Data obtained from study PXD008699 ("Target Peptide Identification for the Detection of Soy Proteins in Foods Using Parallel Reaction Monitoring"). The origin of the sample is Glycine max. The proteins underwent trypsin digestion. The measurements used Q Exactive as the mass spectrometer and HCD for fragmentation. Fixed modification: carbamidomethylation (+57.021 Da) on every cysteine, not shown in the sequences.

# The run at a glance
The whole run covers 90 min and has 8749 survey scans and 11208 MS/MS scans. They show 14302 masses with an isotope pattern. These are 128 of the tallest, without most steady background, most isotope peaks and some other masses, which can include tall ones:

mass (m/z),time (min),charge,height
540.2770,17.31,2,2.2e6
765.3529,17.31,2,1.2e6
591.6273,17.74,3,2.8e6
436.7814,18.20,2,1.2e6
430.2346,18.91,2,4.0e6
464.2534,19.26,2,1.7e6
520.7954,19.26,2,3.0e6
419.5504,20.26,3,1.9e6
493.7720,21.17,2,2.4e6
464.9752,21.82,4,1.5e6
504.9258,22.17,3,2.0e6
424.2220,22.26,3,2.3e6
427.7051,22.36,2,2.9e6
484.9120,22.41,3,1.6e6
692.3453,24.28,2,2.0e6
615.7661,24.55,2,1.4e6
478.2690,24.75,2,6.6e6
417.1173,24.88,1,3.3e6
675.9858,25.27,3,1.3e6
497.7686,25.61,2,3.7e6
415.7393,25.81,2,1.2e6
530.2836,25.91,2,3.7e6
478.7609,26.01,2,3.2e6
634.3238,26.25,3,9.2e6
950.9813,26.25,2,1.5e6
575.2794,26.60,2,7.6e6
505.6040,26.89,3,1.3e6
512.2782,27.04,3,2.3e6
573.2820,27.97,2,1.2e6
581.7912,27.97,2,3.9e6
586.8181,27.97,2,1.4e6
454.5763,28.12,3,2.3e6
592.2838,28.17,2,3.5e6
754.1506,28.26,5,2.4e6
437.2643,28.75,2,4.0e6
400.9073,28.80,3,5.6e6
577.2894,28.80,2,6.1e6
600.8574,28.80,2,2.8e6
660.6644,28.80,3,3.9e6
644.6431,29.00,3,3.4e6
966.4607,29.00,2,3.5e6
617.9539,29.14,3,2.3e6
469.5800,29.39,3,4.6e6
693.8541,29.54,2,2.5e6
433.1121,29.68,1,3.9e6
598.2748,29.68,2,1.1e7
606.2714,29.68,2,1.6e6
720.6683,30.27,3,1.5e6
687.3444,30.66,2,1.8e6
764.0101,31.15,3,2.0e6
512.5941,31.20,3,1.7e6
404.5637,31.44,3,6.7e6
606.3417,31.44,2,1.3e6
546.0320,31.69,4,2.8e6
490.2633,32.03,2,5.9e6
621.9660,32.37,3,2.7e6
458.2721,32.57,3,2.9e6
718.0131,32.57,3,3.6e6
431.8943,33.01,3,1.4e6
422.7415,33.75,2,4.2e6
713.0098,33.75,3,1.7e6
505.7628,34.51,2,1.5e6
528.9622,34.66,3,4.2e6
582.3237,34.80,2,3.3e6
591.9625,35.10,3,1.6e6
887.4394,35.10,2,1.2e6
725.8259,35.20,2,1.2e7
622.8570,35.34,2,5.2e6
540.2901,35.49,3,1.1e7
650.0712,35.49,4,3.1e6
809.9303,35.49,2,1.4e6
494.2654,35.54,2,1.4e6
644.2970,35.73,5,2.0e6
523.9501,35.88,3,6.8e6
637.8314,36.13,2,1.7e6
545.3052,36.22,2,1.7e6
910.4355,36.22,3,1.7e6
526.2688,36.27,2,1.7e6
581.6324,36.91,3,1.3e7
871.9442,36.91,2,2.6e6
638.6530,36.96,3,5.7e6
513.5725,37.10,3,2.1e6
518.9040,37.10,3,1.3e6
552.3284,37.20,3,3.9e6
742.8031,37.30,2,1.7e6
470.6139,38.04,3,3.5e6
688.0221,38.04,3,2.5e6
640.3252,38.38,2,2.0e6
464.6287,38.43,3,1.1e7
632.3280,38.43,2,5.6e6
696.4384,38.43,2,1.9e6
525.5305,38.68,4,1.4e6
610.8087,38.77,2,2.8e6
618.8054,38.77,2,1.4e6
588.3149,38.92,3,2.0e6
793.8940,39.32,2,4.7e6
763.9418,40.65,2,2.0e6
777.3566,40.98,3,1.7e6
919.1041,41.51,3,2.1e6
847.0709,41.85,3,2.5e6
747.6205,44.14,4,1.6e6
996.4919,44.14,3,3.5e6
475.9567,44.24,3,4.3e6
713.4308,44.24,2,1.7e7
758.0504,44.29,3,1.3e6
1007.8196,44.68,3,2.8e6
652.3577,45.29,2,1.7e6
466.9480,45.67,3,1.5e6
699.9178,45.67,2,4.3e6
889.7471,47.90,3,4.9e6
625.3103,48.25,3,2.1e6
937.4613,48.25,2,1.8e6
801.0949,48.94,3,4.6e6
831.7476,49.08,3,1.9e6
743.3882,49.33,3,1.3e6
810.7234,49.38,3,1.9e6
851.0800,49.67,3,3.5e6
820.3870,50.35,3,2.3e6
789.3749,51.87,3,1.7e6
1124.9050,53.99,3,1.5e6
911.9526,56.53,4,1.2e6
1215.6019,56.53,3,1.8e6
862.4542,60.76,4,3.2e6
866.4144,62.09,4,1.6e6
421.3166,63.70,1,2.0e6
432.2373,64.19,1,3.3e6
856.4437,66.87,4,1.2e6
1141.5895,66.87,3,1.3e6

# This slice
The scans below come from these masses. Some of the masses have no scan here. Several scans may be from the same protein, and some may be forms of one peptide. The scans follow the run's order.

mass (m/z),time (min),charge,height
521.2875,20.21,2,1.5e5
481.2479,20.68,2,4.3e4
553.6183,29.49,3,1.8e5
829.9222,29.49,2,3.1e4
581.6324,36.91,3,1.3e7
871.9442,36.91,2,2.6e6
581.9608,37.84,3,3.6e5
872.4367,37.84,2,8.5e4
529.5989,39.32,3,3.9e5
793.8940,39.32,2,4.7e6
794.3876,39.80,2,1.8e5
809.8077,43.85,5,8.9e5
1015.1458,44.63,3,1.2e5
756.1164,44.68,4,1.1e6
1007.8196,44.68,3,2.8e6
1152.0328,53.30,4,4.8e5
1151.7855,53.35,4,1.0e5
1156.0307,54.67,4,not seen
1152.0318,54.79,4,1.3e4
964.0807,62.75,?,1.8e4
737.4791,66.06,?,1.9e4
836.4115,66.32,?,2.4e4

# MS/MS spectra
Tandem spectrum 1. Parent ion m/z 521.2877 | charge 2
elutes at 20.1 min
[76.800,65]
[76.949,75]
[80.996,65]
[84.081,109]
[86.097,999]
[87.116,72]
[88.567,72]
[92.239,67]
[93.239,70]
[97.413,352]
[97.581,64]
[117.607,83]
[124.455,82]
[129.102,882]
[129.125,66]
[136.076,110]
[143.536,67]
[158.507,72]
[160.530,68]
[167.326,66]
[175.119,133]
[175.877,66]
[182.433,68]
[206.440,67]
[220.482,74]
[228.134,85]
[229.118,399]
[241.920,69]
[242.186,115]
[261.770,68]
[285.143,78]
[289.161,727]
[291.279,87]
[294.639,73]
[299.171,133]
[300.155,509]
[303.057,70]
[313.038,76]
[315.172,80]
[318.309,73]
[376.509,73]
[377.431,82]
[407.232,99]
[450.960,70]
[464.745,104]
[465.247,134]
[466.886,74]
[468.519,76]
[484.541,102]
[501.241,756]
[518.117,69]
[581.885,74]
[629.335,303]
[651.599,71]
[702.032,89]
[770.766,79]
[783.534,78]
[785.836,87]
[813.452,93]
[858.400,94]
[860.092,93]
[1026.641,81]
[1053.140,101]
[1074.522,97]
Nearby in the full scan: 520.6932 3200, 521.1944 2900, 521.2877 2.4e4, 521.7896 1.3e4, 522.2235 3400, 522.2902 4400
Possible identities:
* LN[+0.9840]ALKPDNR, probability 99%
From: Glycinin G2 (GY2, P04405) (or a close relative)
Peak identities:
175.12,y1
289.16,y2
501.24,y4
629.34,y5
315.17,y5^2
813.45,y7
407.23,y7^2
464.75,y8^2
229.12,b2
300.16,b3
242.19,internal-LK
84.08,Imm-K-NH3
86.10,Imm-L/I

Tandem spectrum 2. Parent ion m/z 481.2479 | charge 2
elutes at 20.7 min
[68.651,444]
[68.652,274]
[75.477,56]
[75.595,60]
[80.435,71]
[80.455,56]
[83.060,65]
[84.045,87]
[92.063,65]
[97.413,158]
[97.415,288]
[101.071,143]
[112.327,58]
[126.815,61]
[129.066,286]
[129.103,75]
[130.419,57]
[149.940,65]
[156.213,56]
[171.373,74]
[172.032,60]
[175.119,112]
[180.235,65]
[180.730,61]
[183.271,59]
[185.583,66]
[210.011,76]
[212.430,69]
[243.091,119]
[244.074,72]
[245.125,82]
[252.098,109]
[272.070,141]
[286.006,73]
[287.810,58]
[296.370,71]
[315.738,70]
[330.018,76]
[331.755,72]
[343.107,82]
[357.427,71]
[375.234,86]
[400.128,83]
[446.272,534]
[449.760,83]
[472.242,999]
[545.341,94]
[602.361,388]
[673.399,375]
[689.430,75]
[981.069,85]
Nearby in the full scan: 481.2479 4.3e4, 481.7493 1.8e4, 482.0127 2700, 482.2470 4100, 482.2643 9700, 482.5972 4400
Possible identities:
* QCAGVALSR, probability 99%
From: Glycinin G2 (GY2, P04405) (or a close relative)
Peak identities:
175.12,y1
375.23,y3
446.27,y4
545.34,y5
602.36,y6
673.40,y7
245.13,y2-NH3
272.07,b2-NH3
343.11,b3-NH3
400.13,b4-NH3
101.07,a1
472.24,parent-H2O^2
129.07,internal-AG
84.05,Imm-Q-NH3

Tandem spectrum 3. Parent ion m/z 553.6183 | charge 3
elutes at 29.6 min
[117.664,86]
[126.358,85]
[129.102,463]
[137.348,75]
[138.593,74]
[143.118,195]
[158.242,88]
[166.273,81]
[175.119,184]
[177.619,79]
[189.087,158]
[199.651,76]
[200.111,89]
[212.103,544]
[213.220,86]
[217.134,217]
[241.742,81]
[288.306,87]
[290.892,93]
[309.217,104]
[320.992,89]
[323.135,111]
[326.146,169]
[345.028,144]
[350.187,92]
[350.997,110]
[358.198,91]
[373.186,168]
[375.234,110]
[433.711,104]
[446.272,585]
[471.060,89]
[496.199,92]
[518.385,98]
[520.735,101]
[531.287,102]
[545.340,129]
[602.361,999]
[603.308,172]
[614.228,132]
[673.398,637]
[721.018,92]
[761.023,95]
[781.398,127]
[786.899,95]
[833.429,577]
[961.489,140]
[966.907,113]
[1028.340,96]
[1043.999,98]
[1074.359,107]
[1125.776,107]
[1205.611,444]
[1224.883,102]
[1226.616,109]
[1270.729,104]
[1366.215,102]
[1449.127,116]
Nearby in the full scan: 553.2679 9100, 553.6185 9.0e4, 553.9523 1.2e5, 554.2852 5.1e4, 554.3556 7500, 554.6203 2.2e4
Relative to scan 2, the neutral mass is about 697.35 Da heavier. Recurring here: that scan's y1, y3, y4, y5, y6 and y7.
Possible identities:
* PNNKPFQCAGVALSR, probability 99%
From: Glycinin G2 (GY2, P04405) (or a close relative)
Peak identities:
175.12,y1
375.23,y3
446.27,y4
545.34,y5
602.36,y6
673.40,y7
833.43,y8
961.49,y9
1205.61,y11
603.31,y11^2
781.40,y14^2
212.10,b2
326.15,b3
520.74,b9-NH3^2
373.19,internal-PFQ

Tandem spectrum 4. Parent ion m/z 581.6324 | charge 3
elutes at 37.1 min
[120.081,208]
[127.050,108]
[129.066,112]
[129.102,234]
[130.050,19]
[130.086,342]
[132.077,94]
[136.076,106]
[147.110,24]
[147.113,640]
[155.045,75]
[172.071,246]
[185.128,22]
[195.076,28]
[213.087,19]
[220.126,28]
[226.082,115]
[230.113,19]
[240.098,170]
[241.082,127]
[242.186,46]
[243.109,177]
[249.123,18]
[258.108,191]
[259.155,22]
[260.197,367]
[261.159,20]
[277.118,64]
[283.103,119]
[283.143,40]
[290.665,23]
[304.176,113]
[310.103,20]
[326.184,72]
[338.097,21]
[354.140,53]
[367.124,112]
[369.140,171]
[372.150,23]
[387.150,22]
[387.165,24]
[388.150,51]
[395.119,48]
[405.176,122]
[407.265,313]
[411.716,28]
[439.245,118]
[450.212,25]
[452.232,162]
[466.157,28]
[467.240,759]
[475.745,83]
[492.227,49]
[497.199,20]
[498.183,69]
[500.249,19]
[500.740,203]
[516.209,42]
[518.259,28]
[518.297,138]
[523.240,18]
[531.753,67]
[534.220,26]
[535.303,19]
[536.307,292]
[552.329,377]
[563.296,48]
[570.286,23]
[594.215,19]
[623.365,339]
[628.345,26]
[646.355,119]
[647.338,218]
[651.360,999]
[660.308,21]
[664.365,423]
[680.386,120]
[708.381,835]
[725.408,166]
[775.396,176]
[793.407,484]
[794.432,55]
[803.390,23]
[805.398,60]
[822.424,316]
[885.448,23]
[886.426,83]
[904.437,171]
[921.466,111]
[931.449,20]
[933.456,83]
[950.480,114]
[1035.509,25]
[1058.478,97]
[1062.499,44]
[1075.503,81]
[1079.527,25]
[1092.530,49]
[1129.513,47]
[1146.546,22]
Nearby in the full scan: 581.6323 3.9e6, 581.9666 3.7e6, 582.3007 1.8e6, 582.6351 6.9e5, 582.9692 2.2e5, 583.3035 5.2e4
Possible identities:
* RFYLAGNQEQEFLK, probability 99%
From: Glycinin G2 (GY2, P04405) (or a close relative)
Peak identities:
147.11,y1
260.20,y2
407.27,y3
536.31,y4
664.37,y5
793.41,y6
921.47,y7
1035.51,y8
518.26,y8^2
1092.53,y9
304.18,b2
467.24,b3
290.67,b4^2
651.36,b5
326.18,b5^2
708.38,b6
822.42,b7
411.72,b7^2
950.48,b8
475.75,b8^2
1079.53,b9
129.10,y1-H2O
130.09,y1-NH3
242.19,y2-H2O
518.30,y4-H2O
646.36,y5-H2O
647.34,y5-NH3
775.40,y6-H2O
904.44,y7-NH3
452.23,y7-H2O^2
1075.50,y9-NH3
1146.55,y10-NH3
450.21,b3-NH3
563.30,b4-NH3
805.40,b7-NH3
933.46,b8-NH3
1062.50,b9-NH3
531.75,b9-NH3^2
660.31,b11-NH3^2
439.25,a3
623.37,a5
680.39,a6
794.43,a7
129.07,internal-AG
172.07,internal-GN
185.13,internal-LA
230.11,internal-QE-CO
240.10,internal-QE-H2O
243.11,internal-NQ
249.12,internal-EF-CO
258.11,internal-QE
261.16,internal-FL
277.12,internal-EF
354.14,internal-NQE-H2O
369.14,internal-EQE-H2O
372.15,internal-NQE
387.15,internal-EQE
387.17,internal-QEF-H2O
405.18,internal-QEF
534.22,internal-EQEF
120.08,Imm-F
136.08,Imm-Y

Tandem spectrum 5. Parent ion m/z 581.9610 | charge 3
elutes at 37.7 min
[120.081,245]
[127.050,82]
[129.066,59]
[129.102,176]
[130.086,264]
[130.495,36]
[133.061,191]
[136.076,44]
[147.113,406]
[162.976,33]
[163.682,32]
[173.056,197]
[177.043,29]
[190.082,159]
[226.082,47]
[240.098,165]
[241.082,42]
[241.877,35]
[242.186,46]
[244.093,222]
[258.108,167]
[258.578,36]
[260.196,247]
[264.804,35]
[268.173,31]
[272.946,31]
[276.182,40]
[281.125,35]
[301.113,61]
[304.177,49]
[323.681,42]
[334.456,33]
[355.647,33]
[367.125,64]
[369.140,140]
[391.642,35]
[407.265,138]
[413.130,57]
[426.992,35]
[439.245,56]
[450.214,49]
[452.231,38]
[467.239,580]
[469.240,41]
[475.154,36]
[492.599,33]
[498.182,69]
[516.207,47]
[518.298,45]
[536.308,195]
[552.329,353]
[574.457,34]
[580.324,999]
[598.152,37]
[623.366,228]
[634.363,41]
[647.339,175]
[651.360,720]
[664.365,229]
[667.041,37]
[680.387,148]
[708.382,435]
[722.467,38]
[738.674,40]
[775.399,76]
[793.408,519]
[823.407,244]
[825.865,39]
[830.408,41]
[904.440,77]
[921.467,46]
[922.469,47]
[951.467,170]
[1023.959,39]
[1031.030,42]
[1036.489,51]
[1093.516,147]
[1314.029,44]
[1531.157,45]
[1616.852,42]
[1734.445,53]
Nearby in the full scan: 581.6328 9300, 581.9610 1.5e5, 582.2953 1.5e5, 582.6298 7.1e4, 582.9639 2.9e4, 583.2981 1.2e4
Against scan 4, the neutral mass is about 0.99 Da heavier. Recurring here: scan 4's b6, y1, y2, y3, y4, y5, y6 and y7. Moved by the same mass: that scan's b7 to 823.41, b8 to 951.47, y8 to 1036.49, y9 to 1093.52.
Possible identities:
* RFYLAGN[+0.9840]QEQEFLK, probability 99%
From: Glycinin G2 (GY2, P04405) (or a close relative)
Peak identities:
147.11,y1
260.20,y2
407.27,y3
536.31,y4
664.37,y5
793.41,y6
921.47,y7
1036.49,y8
1093.52,y9
304.18,b2
467.24,b3
580.32,b4
651.36,b5
708.38,b6
823.41,b7
951.47,b8
129.10,y1-H2O
130.09,y1-NH3
242.19,y2-H2O
518.30,y4-H2O
647.34,y5-NH3
323.68,y5-H2O^2
775.40,y6-H2O
904.44,y7-NH3
452.23,y7-H2O^2
450.21,b3-NH3
276.18,a2
439.25,a3
552.33,a4
623.37,a5
680.39,a6
129.07,internal-AG
173.06,internal-GN[+0.9840]
240.10,internal-QE-H2O
244.09,internal-N[+0.9840]Q
258.11,internal-QE
301.11,internal-GN[+0.9840]Q
120.08,Imm-F
136.08,Imm-Y
922.47,y7 isotope

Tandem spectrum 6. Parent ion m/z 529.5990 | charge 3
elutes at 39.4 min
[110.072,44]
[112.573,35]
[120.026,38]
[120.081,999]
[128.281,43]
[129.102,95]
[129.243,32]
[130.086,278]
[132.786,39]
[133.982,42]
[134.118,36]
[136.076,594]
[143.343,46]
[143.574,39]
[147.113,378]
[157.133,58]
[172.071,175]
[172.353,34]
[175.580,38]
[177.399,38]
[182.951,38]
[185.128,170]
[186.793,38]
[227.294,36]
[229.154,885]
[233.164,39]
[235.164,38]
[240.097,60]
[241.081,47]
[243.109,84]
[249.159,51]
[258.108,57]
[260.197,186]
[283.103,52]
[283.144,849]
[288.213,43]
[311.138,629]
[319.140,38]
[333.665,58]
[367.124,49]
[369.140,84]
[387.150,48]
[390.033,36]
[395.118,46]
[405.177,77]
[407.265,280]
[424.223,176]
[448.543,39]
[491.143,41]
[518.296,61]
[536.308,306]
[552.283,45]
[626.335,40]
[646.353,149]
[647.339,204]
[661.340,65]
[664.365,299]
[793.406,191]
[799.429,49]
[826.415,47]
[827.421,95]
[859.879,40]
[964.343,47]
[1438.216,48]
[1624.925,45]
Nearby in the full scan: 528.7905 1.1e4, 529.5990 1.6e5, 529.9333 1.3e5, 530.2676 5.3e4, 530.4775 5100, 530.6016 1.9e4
Against scan 4, this peptide measures about 156.10 Da lighter. Shared peaks include that scan's y1, y2, y3, y4, y5 and y6. Moved by the same mass: scan 4's b3 to 311.14 (b2 here), b6 to 552.28 (b5 here).
Possible identities:
* FYLAGNQEQEFLK, probability 99%
From: Glycinin G2 (GY2, P04405) (or a close relative)
Peak identities:
147.11,y1
260.20,y2
407.27,y3
536.31,y4
664.37,y5
793.41,y6
311.14,b2
424.22,b3
552.28,b5
129.10,y1-H2O
130.09,y1-NH3
518.30,y4-H2O
646.35,y5-H2O
647.34,y5-NH3
283.14,a2
157.13,internal-LA-CO
172.07,internal-GN
185.13,internal-LA
240.10,internal-QE-H2O
243.11,internal-NQ
258.11,internal-QE
369.14,internal-EQE-H2O
387.15,internal-EQE
405.18,internal-QEF
120.08,Imm-F
136.08,Imm-Y

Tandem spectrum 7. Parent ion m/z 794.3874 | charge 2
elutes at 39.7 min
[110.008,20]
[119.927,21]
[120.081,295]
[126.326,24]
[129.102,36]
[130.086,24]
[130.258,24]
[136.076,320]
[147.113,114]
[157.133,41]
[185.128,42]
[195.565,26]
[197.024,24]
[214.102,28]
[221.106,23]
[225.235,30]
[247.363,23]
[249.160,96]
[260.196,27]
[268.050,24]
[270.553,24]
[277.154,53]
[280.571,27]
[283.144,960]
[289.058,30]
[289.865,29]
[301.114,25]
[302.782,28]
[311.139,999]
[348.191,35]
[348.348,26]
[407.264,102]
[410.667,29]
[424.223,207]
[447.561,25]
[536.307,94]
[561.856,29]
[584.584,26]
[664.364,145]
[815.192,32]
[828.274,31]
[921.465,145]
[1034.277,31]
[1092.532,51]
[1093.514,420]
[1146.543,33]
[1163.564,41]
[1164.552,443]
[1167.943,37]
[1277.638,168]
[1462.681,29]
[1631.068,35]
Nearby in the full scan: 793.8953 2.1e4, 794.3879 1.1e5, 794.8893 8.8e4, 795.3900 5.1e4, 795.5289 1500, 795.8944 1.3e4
Against scan 6, the neutral mass is about 0.99 Da heavier. Shared peaks include scan 6's b2, b3, y1, y2, y3, y4 and y5.
Possible identities:
* FYLAGN[+0.9840]QEQEFLK, probability 98%
From: Glycinin G2 (GY2, P04405) (or a close relative)
Peak identities:
147.11,y1
260.20,y2
407.26,y3
536.31,y4
664.36,y5
921.47,y7
1093.51,y9
1164.55,y10
1277.64,y11
311.14,b2
424.22,b3
129.10,y1-H2O
130.09,y1-NH3
1146.54,y10-H2O
283.14,a2
157.13,internal-LA-CO
185.13,internal-LA
249.16,internal-YL-CO
277.15,internal-YL
301.11,internal-GN[+0.9840]Q
348.19,internal-YLA
120.08,Imm-F
136.08,Imm-Y

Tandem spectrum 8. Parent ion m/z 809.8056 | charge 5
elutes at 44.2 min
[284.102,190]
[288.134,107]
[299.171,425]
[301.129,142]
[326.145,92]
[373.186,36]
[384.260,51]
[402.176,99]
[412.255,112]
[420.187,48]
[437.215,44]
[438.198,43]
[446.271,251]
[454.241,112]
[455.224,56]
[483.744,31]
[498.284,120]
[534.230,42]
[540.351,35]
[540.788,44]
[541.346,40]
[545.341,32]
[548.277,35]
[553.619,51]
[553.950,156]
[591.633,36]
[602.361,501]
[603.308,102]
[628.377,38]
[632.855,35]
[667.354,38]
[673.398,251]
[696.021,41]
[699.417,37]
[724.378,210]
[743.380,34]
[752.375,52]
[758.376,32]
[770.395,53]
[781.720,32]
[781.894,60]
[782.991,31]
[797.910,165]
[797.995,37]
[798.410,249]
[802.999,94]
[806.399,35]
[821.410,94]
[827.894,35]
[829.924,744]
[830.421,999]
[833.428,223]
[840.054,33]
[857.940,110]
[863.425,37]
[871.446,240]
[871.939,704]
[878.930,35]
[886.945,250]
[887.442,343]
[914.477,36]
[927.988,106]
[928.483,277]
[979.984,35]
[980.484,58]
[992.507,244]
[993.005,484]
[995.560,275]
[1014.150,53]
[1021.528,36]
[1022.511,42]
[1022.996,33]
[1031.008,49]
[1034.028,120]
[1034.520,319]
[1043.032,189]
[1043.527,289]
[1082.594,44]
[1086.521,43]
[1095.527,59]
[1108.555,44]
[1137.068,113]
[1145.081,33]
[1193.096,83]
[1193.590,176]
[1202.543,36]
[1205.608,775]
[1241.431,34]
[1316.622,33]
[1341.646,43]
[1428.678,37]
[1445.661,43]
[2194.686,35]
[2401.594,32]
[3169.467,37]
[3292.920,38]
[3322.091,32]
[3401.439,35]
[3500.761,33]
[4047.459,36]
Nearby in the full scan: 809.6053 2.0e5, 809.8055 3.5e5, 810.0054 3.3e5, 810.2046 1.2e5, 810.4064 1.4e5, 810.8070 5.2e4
Possible identities:
* LNALKPDNRIESEGGFIETWNPN[+0.9840]NKPFQCAGVALSR via the M+1 peak, probability 90%
From: Glycinin G2 (GY2, P04405) (or a close relative)
Peak identities:
446.27,y4
545.34,y5
602.36,y6
673.40,y7
833.43,y8
1108.56,y10
1205.61,y11
603.31,y11^2
667.35,y12^2
724.38,y13^2
781.89,y14^2
830.42,y15^2
553.95,y15^3
887.44,y16^2
980.48,y17^2
1031.01,y18^2
1095.53,y19^2
299.17,b3
412.26,b4
540.35,b5
632.86,b11^2
797.91,b15^2
871.45,b16^2
927.99,b17^2
992.51,b18^2
1043.03,b19^2
1193.10,b21^2
821.41,y15-H2O^2
878.93,y16-NH3^2
1086.52,y19-H2O^2
1034.03,b19-H2O^2
1034.52,b19-NH3^2
384.26,a4
288.13,internal-TW
301.13,internal-WN
373.19,internal-PFQ
402.18,internal-TWN
455.22,internal-KPDN
798.41,b15^2 isotope
928.48,b17^2 isotope
993.01,b18^2 isotope
1043.53,b19^2 isotope
1193.59,b21^2 isotope

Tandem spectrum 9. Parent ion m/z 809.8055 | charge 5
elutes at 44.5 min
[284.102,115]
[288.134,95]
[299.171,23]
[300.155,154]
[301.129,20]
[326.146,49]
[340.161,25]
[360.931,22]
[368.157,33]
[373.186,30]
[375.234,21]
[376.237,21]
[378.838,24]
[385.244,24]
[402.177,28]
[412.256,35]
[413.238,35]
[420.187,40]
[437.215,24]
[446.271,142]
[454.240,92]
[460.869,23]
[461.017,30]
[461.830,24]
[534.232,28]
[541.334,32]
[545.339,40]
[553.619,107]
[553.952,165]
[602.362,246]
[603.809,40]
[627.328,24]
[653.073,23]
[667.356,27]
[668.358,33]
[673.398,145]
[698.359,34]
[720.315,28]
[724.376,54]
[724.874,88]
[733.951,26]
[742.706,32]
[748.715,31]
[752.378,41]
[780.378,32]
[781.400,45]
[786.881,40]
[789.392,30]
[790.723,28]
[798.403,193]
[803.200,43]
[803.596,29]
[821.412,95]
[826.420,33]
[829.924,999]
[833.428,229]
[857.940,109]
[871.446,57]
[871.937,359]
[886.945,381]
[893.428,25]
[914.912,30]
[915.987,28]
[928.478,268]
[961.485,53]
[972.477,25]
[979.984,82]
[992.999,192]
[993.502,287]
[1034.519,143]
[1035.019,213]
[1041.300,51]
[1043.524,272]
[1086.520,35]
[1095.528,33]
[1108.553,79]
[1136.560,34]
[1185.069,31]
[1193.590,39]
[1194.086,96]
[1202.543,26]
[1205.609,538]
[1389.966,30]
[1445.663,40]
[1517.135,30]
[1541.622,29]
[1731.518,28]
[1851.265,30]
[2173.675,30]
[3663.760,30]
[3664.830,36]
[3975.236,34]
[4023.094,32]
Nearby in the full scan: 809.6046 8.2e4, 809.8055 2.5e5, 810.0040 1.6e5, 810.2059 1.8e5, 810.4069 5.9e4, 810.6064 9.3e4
Possible identities:
* LN[+0.9840]ALKPDNRIESEGGFIETWNPNNKPFQCAGVALSR via the M+1 peak, probability 90%
From: Glycinin G2 (GY2, P04405) (or a close relative)
Peak identities:
375.23,y3
446.27,y4
545.34,y5
602.36,y6
673.40,y7
833.43,y8
961.49,y9
1108.55,y10
1205.61,y11
667.36,y12^2
724.38,y13^2
781.40,y14^2
829.92,y15^2
553.62,y15^3
886.95,y16^2
979.98,y17^2
300.16,b3
413.24,b4
541.33,b5
798.40,b15^2
871.94,b16^2
928.48,b17^2
993.00,b18^2
1043.52,b19^2
1136.56,b20^2
1193.59,b21^2
821.41,y15-NH3^2
1086.52,y19-NH3^2
789.39,b15-H2O^2
1034.52,b19-H2O^2
1035.02,b19-NH3^2
1185.07,b21-NH3^2
385.24,a4
288.13,internal-TW
299.17,internal-AGVA
301.13,internal-WN
326.15,internal-NPN
373.19,internal-PFQ
402.18,internal-TWN
454.24,internal-PNNK
698.36,internal-PNNKPF
553.95,y15^3 isotope
724.87,y13^2 isotope
993.50,b18^2 isotope
1194.09,b21^2 isotope

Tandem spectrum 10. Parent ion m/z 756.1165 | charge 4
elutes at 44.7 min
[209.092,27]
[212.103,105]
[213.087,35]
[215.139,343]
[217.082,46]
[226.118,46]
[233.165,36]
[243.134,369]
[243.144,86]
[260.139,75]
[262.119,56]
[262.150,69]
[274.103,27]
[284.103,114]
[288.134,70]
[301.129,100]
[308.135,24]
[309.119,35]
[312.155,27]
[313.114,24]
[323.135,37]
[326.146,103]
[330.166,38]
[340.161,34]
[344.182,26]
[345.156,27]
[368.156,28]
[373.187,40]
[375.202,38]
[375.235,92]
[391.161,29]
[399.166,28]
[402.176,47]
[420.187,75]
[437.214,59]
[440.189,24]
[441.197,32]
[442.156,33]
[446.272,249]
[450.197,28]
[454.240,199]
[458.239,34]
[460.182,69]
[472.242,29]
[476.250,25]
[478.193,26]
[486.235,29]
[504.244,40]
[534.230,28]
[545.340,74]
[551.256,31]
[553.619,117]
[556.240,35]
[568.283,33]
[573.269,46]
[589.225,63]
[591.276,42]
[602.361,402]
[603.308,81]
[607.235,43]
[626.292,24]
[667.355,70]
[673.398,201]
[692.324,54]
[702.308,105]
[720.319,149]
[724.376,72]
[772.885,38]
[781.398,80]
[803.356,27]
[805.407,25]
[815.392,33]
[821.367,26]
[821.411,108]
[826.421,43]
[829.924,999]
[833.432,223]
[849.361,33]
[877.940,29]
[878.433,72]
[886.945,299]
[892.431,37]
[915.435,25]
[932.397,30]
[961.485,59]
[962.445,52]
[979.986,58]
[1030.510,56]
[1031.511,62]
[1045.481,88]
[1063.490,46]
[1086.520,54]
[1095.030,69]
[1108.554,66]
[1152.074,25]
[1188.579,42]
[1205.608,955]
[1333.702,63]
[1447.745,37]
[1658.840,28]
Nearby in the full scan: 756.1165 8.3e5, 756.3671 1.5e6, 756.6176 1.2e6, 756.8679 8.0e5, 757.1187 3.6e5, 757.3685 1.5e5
Against scan 3, the neutral mass is about 1362.60 Da heavier. Recurring here: that scan's y5, y6, y7, y8, y9, y11, y11^2 and y14^2.
Possible identities:
* IESEGGFIETWNPNNKPFQCAGVALSR, probability 99%
From: Glycinin G2 (GY2, P04405) (or a close relative)
Peak identities:
262.15,y2
375.24,y3
446.27,y4
545.34,y5
602.36,y6
673.40,y7
833.43,y8
961.49,y9
1108.55,y10
1205.61,y11
603.31,y11^2
1333.70,y12
667.36,y12^2
1447.75,y13
724.38,y13^2
781.40,y14^2
1658.84,y15
829.92,y15^2
553.62,y15^3
886.95,y16^2
979.99,y17^2
1030.51,y18^2
243.13,b2
330.17,b3
720.32,b7
962.45,b9
1063.49,b10
472.24,y9-H2O^2
1188.58,y11-NH3
772.89,y14-NH3^2
821.41,y15-NH3^2
877.94,y16-H2O^2
878.43,y16-NH3^2
312.16,b3-H2O
441.20,b4-H2O
702.31,b7-H2O
815.39,b8-H2O
1045.48,b10-H2O
215.14,a2
692.32,a7
212.10,internal-NP
217.08,internal-ES
243.14,internal-NK
260.14,internal-TW-CO
262.12,internal-GGF
274.10,internal-SEG
288.13,internal-TW
301.13,internal-WN
326.15,internal-NPN
344.18,internal-IET
373.19,internal-PFQ
375.20,internal-GGFI
391.16,internal-EGGF
402.18,internal-TWN
440.19,internal-NPNN
454.24,internal-PNNK

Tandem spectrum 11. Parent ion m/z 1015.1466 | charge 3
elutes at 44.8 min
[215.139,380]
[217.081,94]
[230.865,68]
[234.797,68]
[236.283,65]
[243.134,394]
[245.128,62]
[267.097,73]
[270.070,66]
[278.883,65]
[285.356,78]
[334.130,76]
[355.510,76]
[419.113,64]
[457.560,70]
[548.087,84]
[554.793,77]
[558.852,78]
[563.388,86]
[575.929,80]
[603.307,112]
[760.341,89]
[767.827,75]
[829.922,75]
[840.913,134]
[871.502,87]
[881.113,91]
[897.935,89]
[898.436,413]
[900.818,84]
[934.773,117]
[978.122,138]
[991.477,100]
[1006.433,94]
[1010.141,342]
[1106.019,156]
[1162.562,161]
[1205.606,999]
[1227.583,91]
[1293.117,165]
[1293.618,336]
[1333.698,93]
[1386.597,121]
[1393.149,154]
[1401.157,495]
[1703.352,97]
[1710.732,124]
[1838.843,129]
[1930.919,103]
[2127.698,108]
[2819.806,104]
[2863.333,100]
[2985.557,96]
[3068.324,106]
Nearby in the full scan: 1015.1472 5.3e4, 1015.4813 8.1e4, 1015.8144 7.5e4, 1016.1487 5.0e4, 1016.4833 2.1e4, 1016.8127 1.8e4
Possible identities:
* IESEGGFIETWNPNNKPFQCAGVALSR, carrying a sodium ion in place of a proton (+21.982 Da) at an undetermined site, probability 40%
From: Glycinin G2 (GY2, P04405) (or a close relative), if the peptide is right
Peak identities:
1205.61,y11
603.31,y11^2
1333.70,y12
829.92,y15^2
1162.56,y20^2
1293.12,y23^2
1401.16,y25^2
243.13,b2
1710.73,b15
1838.84,b16
1227.58,y21-NH3^2
215.14,a2
217.08,internal-ES
245.13,internal-PF
1293.62,y23^2 isotope

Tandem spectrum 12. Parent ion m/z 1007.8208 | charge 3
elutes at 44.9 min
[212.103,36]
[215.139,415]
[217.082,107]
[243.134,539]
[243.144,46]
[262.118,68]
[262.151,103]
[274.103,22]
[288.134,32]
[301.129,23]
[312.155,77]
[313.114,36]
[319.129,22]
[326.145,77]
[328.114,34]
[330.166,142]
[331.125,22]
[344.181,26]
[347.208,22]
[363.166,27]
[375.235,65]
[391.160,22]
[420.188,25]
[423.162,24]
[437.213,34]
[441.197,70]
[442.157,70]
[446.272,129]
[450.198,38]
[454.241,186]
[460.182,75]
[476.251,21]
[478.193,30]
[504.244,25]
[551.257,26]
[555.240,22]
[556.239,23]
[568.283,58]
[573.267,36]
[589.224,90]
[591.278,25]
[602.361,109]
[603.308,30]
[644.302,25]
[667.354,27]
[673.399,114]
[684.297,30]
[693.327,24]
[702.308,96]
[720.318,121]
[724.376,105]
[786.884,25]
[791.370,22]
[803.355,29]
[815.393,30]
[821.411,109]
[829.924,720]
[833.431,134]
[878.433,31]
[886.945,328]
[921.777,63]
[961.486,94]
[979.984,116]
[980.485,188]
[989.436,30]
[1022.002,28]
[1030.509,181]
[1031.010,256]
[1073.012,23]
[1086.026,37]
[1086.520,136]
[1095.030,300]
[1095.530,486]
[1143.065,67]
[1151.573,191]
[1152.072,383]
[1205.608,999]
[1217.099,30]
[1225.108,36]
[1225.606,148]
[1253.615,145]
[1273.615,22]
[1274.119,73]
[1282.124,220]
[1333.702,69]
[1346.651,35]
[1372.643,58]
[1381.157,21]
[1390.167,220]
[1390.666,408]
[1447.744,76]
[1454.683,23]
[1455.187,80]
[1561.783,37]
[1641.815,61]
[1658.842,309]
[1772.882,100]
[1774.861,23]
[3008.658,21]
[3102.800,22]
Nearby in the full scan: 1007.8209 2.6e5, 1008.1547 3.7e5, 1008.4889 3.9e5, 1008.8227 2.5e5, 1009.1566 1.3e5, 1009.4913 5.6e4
Same neutral mass as scan 10, at another charge and at about the same time. The peaks in common include that scan's y12^2, y13, y13^2, y15, y15^2, y16^2, y17^2 and y18^2.
Possible identities:
* IESEGGFIETWNPNNKPFQCAGVALSR, probability 99%
From: Glycinin G2 (GY2, P04405) (or a close relative)
Peak identities:
262.15,y2
375.24,y3
446.27,y4
602.36,y6
673.40,y7
833.43,y8
961.49,y9
1205.61,y11
603.31,y11^2
1333.70,y12
667.35,y12^2
1447.74,y13
724.38,y13^2
1561.78,y14
1658.84,y15
829.92,y15^2
1772.88,y16
886.95,y16^2
979.98,y17^2
1030.51,y18^2
1151.57,y20^2
1225.11,y21^2
1253.62,y22^2
1282.12,y23^2
1346.65,y24^2
1390.17,y25^2
1454.68,y26^2
243.13,b2
330.17,b3
720.32,b7
1641.82,y15-NH3
821.41,y15-NH3^2
878.43,y16-NH3^2
1143.07,y20-NH3^2
1273.62,y23-NH3^2
1381.16,y25-H2O^2
312.16,b3-H2O
441.20,b4-H2O
555.24,b6-H2O
702.31,b7-H2O
815.39,b8-H2O
215.14,a2
212.10,internal-NP
217.08,internal-ES
243.14,internal-NK
262.12,internal-GGF
274.10,internal-SEG
288.13,internal-TW
301.13,internal-WN
326.15,internal-NPN
331.13,internal-SEGG
344.18,internal-IET
391.16,internal-EGGF
454.24,internal-PNNK
980.49,y17^2 isotope
1031.01,y18^2 isotope
1152.07,y20^2 isotope
1390.67,y25^2 isotope

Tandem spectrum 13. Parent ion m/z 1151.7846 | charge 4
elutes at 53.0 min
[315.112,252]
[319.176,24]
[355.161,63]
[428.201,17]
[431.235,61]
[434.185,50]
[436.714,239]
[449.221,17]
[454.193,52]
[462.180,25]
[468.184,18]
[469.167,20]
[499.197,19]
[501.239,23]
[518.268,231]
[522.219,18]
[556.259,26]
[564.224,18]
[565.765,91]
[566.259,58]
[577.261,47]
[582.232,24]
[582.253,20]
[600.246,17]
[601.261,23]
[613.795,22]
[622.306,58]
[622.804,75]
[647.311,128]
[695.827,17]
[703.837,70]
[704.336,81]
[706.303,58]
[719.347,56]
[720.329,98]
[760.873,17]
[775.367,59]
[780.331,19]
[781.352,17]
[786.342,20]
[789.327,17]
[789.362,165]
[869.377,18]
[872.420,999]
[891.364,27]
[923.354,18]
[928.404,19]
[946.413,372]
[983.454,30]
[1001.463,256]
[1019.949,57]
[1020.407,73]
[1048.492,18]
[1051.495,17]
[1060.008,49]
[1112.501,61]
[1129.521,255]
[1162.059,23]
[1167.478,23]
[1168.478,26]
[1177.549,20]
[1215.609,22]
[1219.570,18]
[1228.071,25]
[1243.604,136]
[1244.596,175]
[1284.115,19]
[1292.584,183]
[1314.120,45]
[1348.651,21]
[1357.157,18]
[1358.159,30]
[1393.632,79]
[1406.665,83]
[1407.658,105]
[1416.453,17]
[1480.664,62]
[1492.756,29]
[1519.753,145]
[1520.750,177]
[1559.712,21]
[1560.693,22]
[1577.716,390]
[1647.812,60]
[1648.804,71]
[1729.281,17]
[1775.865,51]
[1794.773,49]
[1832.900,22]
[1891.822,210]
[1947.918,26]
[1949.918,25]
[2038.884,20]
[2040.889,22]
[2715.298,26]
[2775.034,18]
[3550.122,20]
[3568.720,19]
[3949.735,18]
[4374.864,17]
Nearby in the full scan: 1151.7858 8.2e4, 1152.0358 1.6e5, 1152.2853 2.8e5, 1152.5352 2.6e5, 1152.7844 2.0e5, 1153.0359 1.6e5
Possible identities:
* RPSYTNGPQEIYIQQGN[+0.9840]GIFGMIFPGCPSTYQEPQESQQR, probability 85%
From: Glycinin G2 (GY2, P04405)
Peak identities:
431.24,y3
518.27,y4
647.31,y5
775.37,y6
872.42,y7
436.71,y7^2
1129.52,y9
1292.58,y10
1393.63,y11
1480.66,y12
1577.72,y13
789.36,y13^2
869.38,y14^2
1794.77,y15
1891.82,y16
946.41,y16^2
2038.88,y17
1019.95,y17^2
719.35,b6
501.24,b9^2
565.77,b10^2
1243.60,b11
622.31,b11^2
1406.67,b12
703.84,b12^2
1519.75,b13
1647.81,b14
1775.87,b15
1832.90,b16
1947.92,b17
1357.16,b24^2
556.26,y9-H2O^2
1559.71,y13-H2O
1560.69,y13-NH3
1112.50,b10-H2O
613.80,b11-NH3^2
1348.65,b24-NH3^2
1215.61,a11
315.11,internal-PGC
355.16,internal-PQE
449.22,internal-IFGM
462.18,internal-FPGC
499.20,internal-PGCPS
522.22,internal-TYQE
577.26,internal-PSTYQ
600.25,internal-PGCPST
706.30,internal-PSTYQE
622.80,b11^2 isotope
704.34,b12^2 isotope
1244.60,b11 isotope
1407.66,b12 isotope
1520.75,b13 isotope
1648.80,b14 isotope

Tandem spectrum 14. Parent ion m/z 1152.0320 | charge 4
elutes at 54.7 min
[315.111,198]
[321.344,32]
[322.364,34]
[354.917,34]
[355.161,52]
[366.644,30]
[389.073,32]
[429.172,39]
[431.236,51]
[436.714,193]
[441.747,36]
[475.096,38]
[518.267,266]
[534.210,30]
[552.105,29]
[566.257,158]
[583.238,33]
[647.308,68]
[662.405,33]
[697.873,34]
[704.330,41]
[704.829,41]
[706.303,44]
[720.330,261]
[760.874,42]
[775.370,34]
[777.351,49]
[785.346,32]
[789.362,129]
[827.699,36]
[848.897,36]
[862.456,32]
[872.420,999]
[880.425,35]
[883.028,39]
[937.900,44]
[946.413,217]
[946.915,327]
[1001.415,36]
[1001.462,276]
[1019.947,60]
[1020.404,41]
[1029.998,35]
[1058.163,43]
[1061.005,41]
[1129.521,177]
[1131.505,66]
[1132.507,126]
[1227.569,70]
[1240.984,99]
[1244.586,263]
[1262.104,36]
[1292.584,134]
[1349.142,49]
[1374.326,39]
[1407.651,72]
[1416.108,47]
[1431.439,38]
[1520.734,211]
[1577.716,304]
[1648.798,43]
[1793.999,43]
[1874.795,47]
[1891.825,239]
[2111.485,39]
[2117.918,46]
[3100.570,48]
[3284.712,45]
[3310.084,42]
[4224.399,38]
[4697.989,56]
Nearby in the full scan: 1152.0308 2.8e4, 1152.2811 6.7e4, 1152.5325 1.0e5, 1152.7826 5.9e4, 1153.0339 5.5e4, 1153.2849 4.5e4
Against scan 13, the neutral mass is about 0.99 Da heavier. The peaks in common include that scan's y7^2, y9, y10, y13, y13^2, y16, y16^2 and y17^2. Shifted by that mass, divided by the ion's charge: scan 13's b6 to 720.33, b10^2 to 566.26, b11 to 1244.59, b12 to 1407.65, b12^2 to 704.33.
Possible identities:
* RPSYTN[+0.9840]GPQEIYIQQGN[+0.9840]GIFGMIFPGCPSTYQEPQESQQR, probability 85%
From: Glycinin G2 (GY2, P04405)
Peak identities:
431.24,y3
518.27,y4
647.31,y5
775.37,y6
872.42,y7
436.71,y7^2
1001.46,y8
1129.52,y9
1292.58,y10
1577.72,y13
789.36,y13^2
1891.83,y16
946.41,y16^2
1019.95,y17^2
720.33,b6
777.35,b7
1131.51,b10
566.26,b10^2
1244.59,b11
1407.65,b12
704.33,b12^2
1520.73,b13
760.87,b13^2
1648.80,b14
1227.57,b22^2
1874.80,y16-NH3
937.90,y16-NH3^2
1349.14,b24-NH3^2
315.11,internal-PGC
355.16,internal-PQE
429.17,internal-QQGN[+0.9840]
706.30,internal-PSTYQE
704.83,b12^2 isotope
946.92,y16^2 isotope

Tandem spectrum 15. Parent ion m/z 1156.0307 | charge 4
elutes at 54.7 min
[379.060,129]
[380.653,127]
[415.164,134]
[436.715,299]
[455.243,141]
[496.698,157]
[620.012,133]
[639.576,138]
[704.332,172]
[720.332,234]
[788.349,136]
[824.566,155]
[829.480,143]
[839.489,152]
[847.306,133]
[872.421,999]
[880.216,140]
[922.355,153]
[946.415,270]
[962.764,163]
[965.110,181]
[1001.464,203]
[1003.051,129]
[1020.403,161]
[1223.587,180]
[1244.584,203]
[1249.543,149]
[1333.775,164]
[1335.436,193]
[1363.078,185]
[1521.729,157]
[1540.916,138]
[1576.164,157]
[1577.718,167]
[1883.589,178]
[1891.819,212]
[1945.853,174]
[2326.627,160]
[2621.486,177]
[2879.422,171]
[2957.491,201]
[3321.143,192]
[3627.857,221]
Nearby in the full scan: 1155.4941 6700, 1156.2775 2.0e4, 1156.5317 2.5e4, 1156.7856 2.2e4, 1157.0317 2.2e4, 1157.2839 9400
Compared with scan 14, the neutral mass is about 15.99 Da heavier. The peaks in common include that scan's b11, b12^2, y7, y7^2, y8, y13, y16 and y16^2.
Possible identities:
* RPSYTN[+0.9840]GPQEIYIQQGN[+0.9840]GIFGM[+15.9949]IFPGCPSTYQEPQESQQR, probability 50%
* RPSYTN[+0.9840]GPQEIYIQQGNGIFGM[+15.9949]IFPGCPSTYQEPQESQQR via the M+1 peak, probability 5%
From: Glycinin G2 (GY2, P04405), if the peptide is right
Peak identities (first sequence):
872.42,y7
436.72,y7^2
1001.46,y8
1577.72,y13
1891.82,y16
946.42,y16^2
720.33,b6
1244.58,b11
704.33,b12^2

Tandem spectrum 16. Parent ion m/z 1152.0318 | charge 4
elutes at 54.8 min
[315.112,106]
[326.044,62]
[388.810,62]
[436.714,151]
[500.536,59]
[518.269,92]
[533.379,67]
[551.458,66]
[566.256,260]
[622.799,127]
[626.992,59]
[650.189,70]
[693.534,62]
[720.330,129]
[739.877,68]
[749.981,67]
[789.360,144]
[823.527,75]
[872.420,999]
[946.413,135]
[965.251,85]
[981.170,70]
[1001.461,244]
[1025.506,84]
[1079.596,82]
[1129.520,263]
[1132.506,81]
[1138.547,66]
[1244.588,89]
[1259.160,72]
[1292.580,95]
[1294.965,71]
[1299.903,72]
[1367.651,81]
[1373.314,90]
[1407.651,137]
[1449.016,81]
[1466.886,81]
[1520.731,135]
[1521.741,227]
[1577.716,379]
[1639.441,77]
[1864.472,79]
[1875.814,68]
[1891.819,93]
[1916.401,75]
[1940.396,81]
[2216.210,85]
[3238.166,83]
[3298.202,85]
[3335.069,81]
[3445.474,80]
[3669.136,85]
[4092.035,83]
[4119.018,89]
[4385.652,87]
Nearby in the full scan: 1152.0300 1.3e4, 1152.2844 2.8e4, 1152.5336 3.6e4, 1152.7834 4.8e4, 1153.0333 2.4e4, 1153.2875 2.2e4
The same precursor as scan 14 and at about the same time. The peaks in common include that scan's y7^2, y8, y9, y10, y13, y13^2, y16 and y16^2.
Possible identities:
* RPSYTN[+0.9840]GPQEIYIQQGN[+0.9840]GIFGMIFPGCPSTYQEPQESQQR, probability 80%
* RPSYTN[+0.9840]GPQEIYIQQGNGIFGMIFPGCPSTYQEPQESQQR via the M+1 peak, probability 5%
From: Glycinin G2 (GY2, P04405)
Peak identities (first sequence):
518.27,y4
872.42,y7
436.71,y7^2
1001.46,y8
1129.52,y9
1292.58,y10
1577.72,y13
789.36,y13^2
1891.82,y16
946.41,y16^2
720.33,b6
566.26,b10^2
1244.59,b11
622.80,b11^2
1407.65,b12
1520.73,b13
315.11,internal-PGC
1521.74,b13 isotope

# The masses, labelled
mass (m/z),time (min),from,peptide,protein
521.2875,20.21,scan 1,LN[+0.9840]ALKPDNR,GY2 (or a close relative)
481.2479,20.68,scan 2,QCAGVALSR,GY2 (or a close relative)
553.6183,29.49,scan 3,PNNKPFQCAGVALSR,GY2 (or a close relative)
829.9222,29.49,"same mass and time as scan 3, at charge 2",PNNKPFQCAGVALSR,GY2 (or a close relative)
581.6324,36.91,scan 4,RFYLAGNQEQEFLK,GY2 (or a close relative)
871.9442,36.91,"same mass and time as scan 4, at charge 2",RFYLAGNQEQEFLK,GY2 (or a close relative)
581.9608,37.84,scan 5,RFYLAGN[+0.9840]QEQEFLK,GY2 (or a close relative)
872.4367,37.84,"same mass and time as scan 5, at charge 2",RFYLAGN[+0.9840]QEQEFLK,GY2 (or a close relative)
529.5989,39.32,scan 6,FYLAGNQEQEFLK,GY2 (or a close relative)
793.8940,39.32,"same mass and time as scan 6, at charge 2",FYLAGNQEQEFLK,GY2 (or a close relative)
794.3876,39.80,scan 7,FYLAGN[+0.9840]QEQEFLK,GY2 (or a close relative)
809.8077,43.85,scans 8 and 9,LN[+0.9840]ALKPDNRIESEGGFIETWNPNNKPFQCAGVALSR via the M+1 peak,GY2 (or a close relative)
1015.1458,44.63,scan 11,IESEGGFIETWNPNNKPFQCAGVALSR with a sodium ion in place of a proton (+21.982 Da); the site is not settled (only a guess),"GY2 (or a close relative), if the peptide is right"
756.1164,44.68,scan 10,IESEGGFIETWNPNNKPFQCAGVALSR,GY2 (or a close relative)
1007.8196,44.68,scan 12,IESEGGFIETWNPNNKPFQCAGVALSR,GY2 (or a close relative)
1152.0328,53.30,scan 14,RPSYTN[+0.9840]GPQEIYIQQGN[+0.9840]GIFGMIFPGCPSTYQEPQESQQR,GY2
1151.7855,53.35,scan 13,RPSYTNGPQEIYIQQGN[+0.9840]GIFGMIFPGCPSTYQEPQESQQR,GY2
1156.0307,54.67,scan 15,RPSYTN[+0.9840]GPQEIYIQQGN[+0.9840]GIFGM[+15.9949]IFPGCPSTYQEPQESQQR (uncertain),"GY2, if the peptide is right"
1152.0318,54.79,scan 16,RPSYTN[+0.9840]GPQEIYIQQGN[+0.9840]GIFGMIFPGCPSTYQEPQESQQR (modification uncertain),GY2
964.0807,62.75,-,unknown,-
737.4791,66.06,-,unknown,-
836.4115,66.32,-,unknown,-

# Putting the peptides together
- Scans 1, 2, 3, 4, 5, 6, 7, 8, 9, 10, 12, 13, 14 and 16: 8 peptides of Glycinin G2 (GY2, P04405). These scans cover residues 33-68, 78-117 and 178-191 of its 485 residues. 7 of the peptides could also come from a close relative. Scans 11 and 15 may belong here too.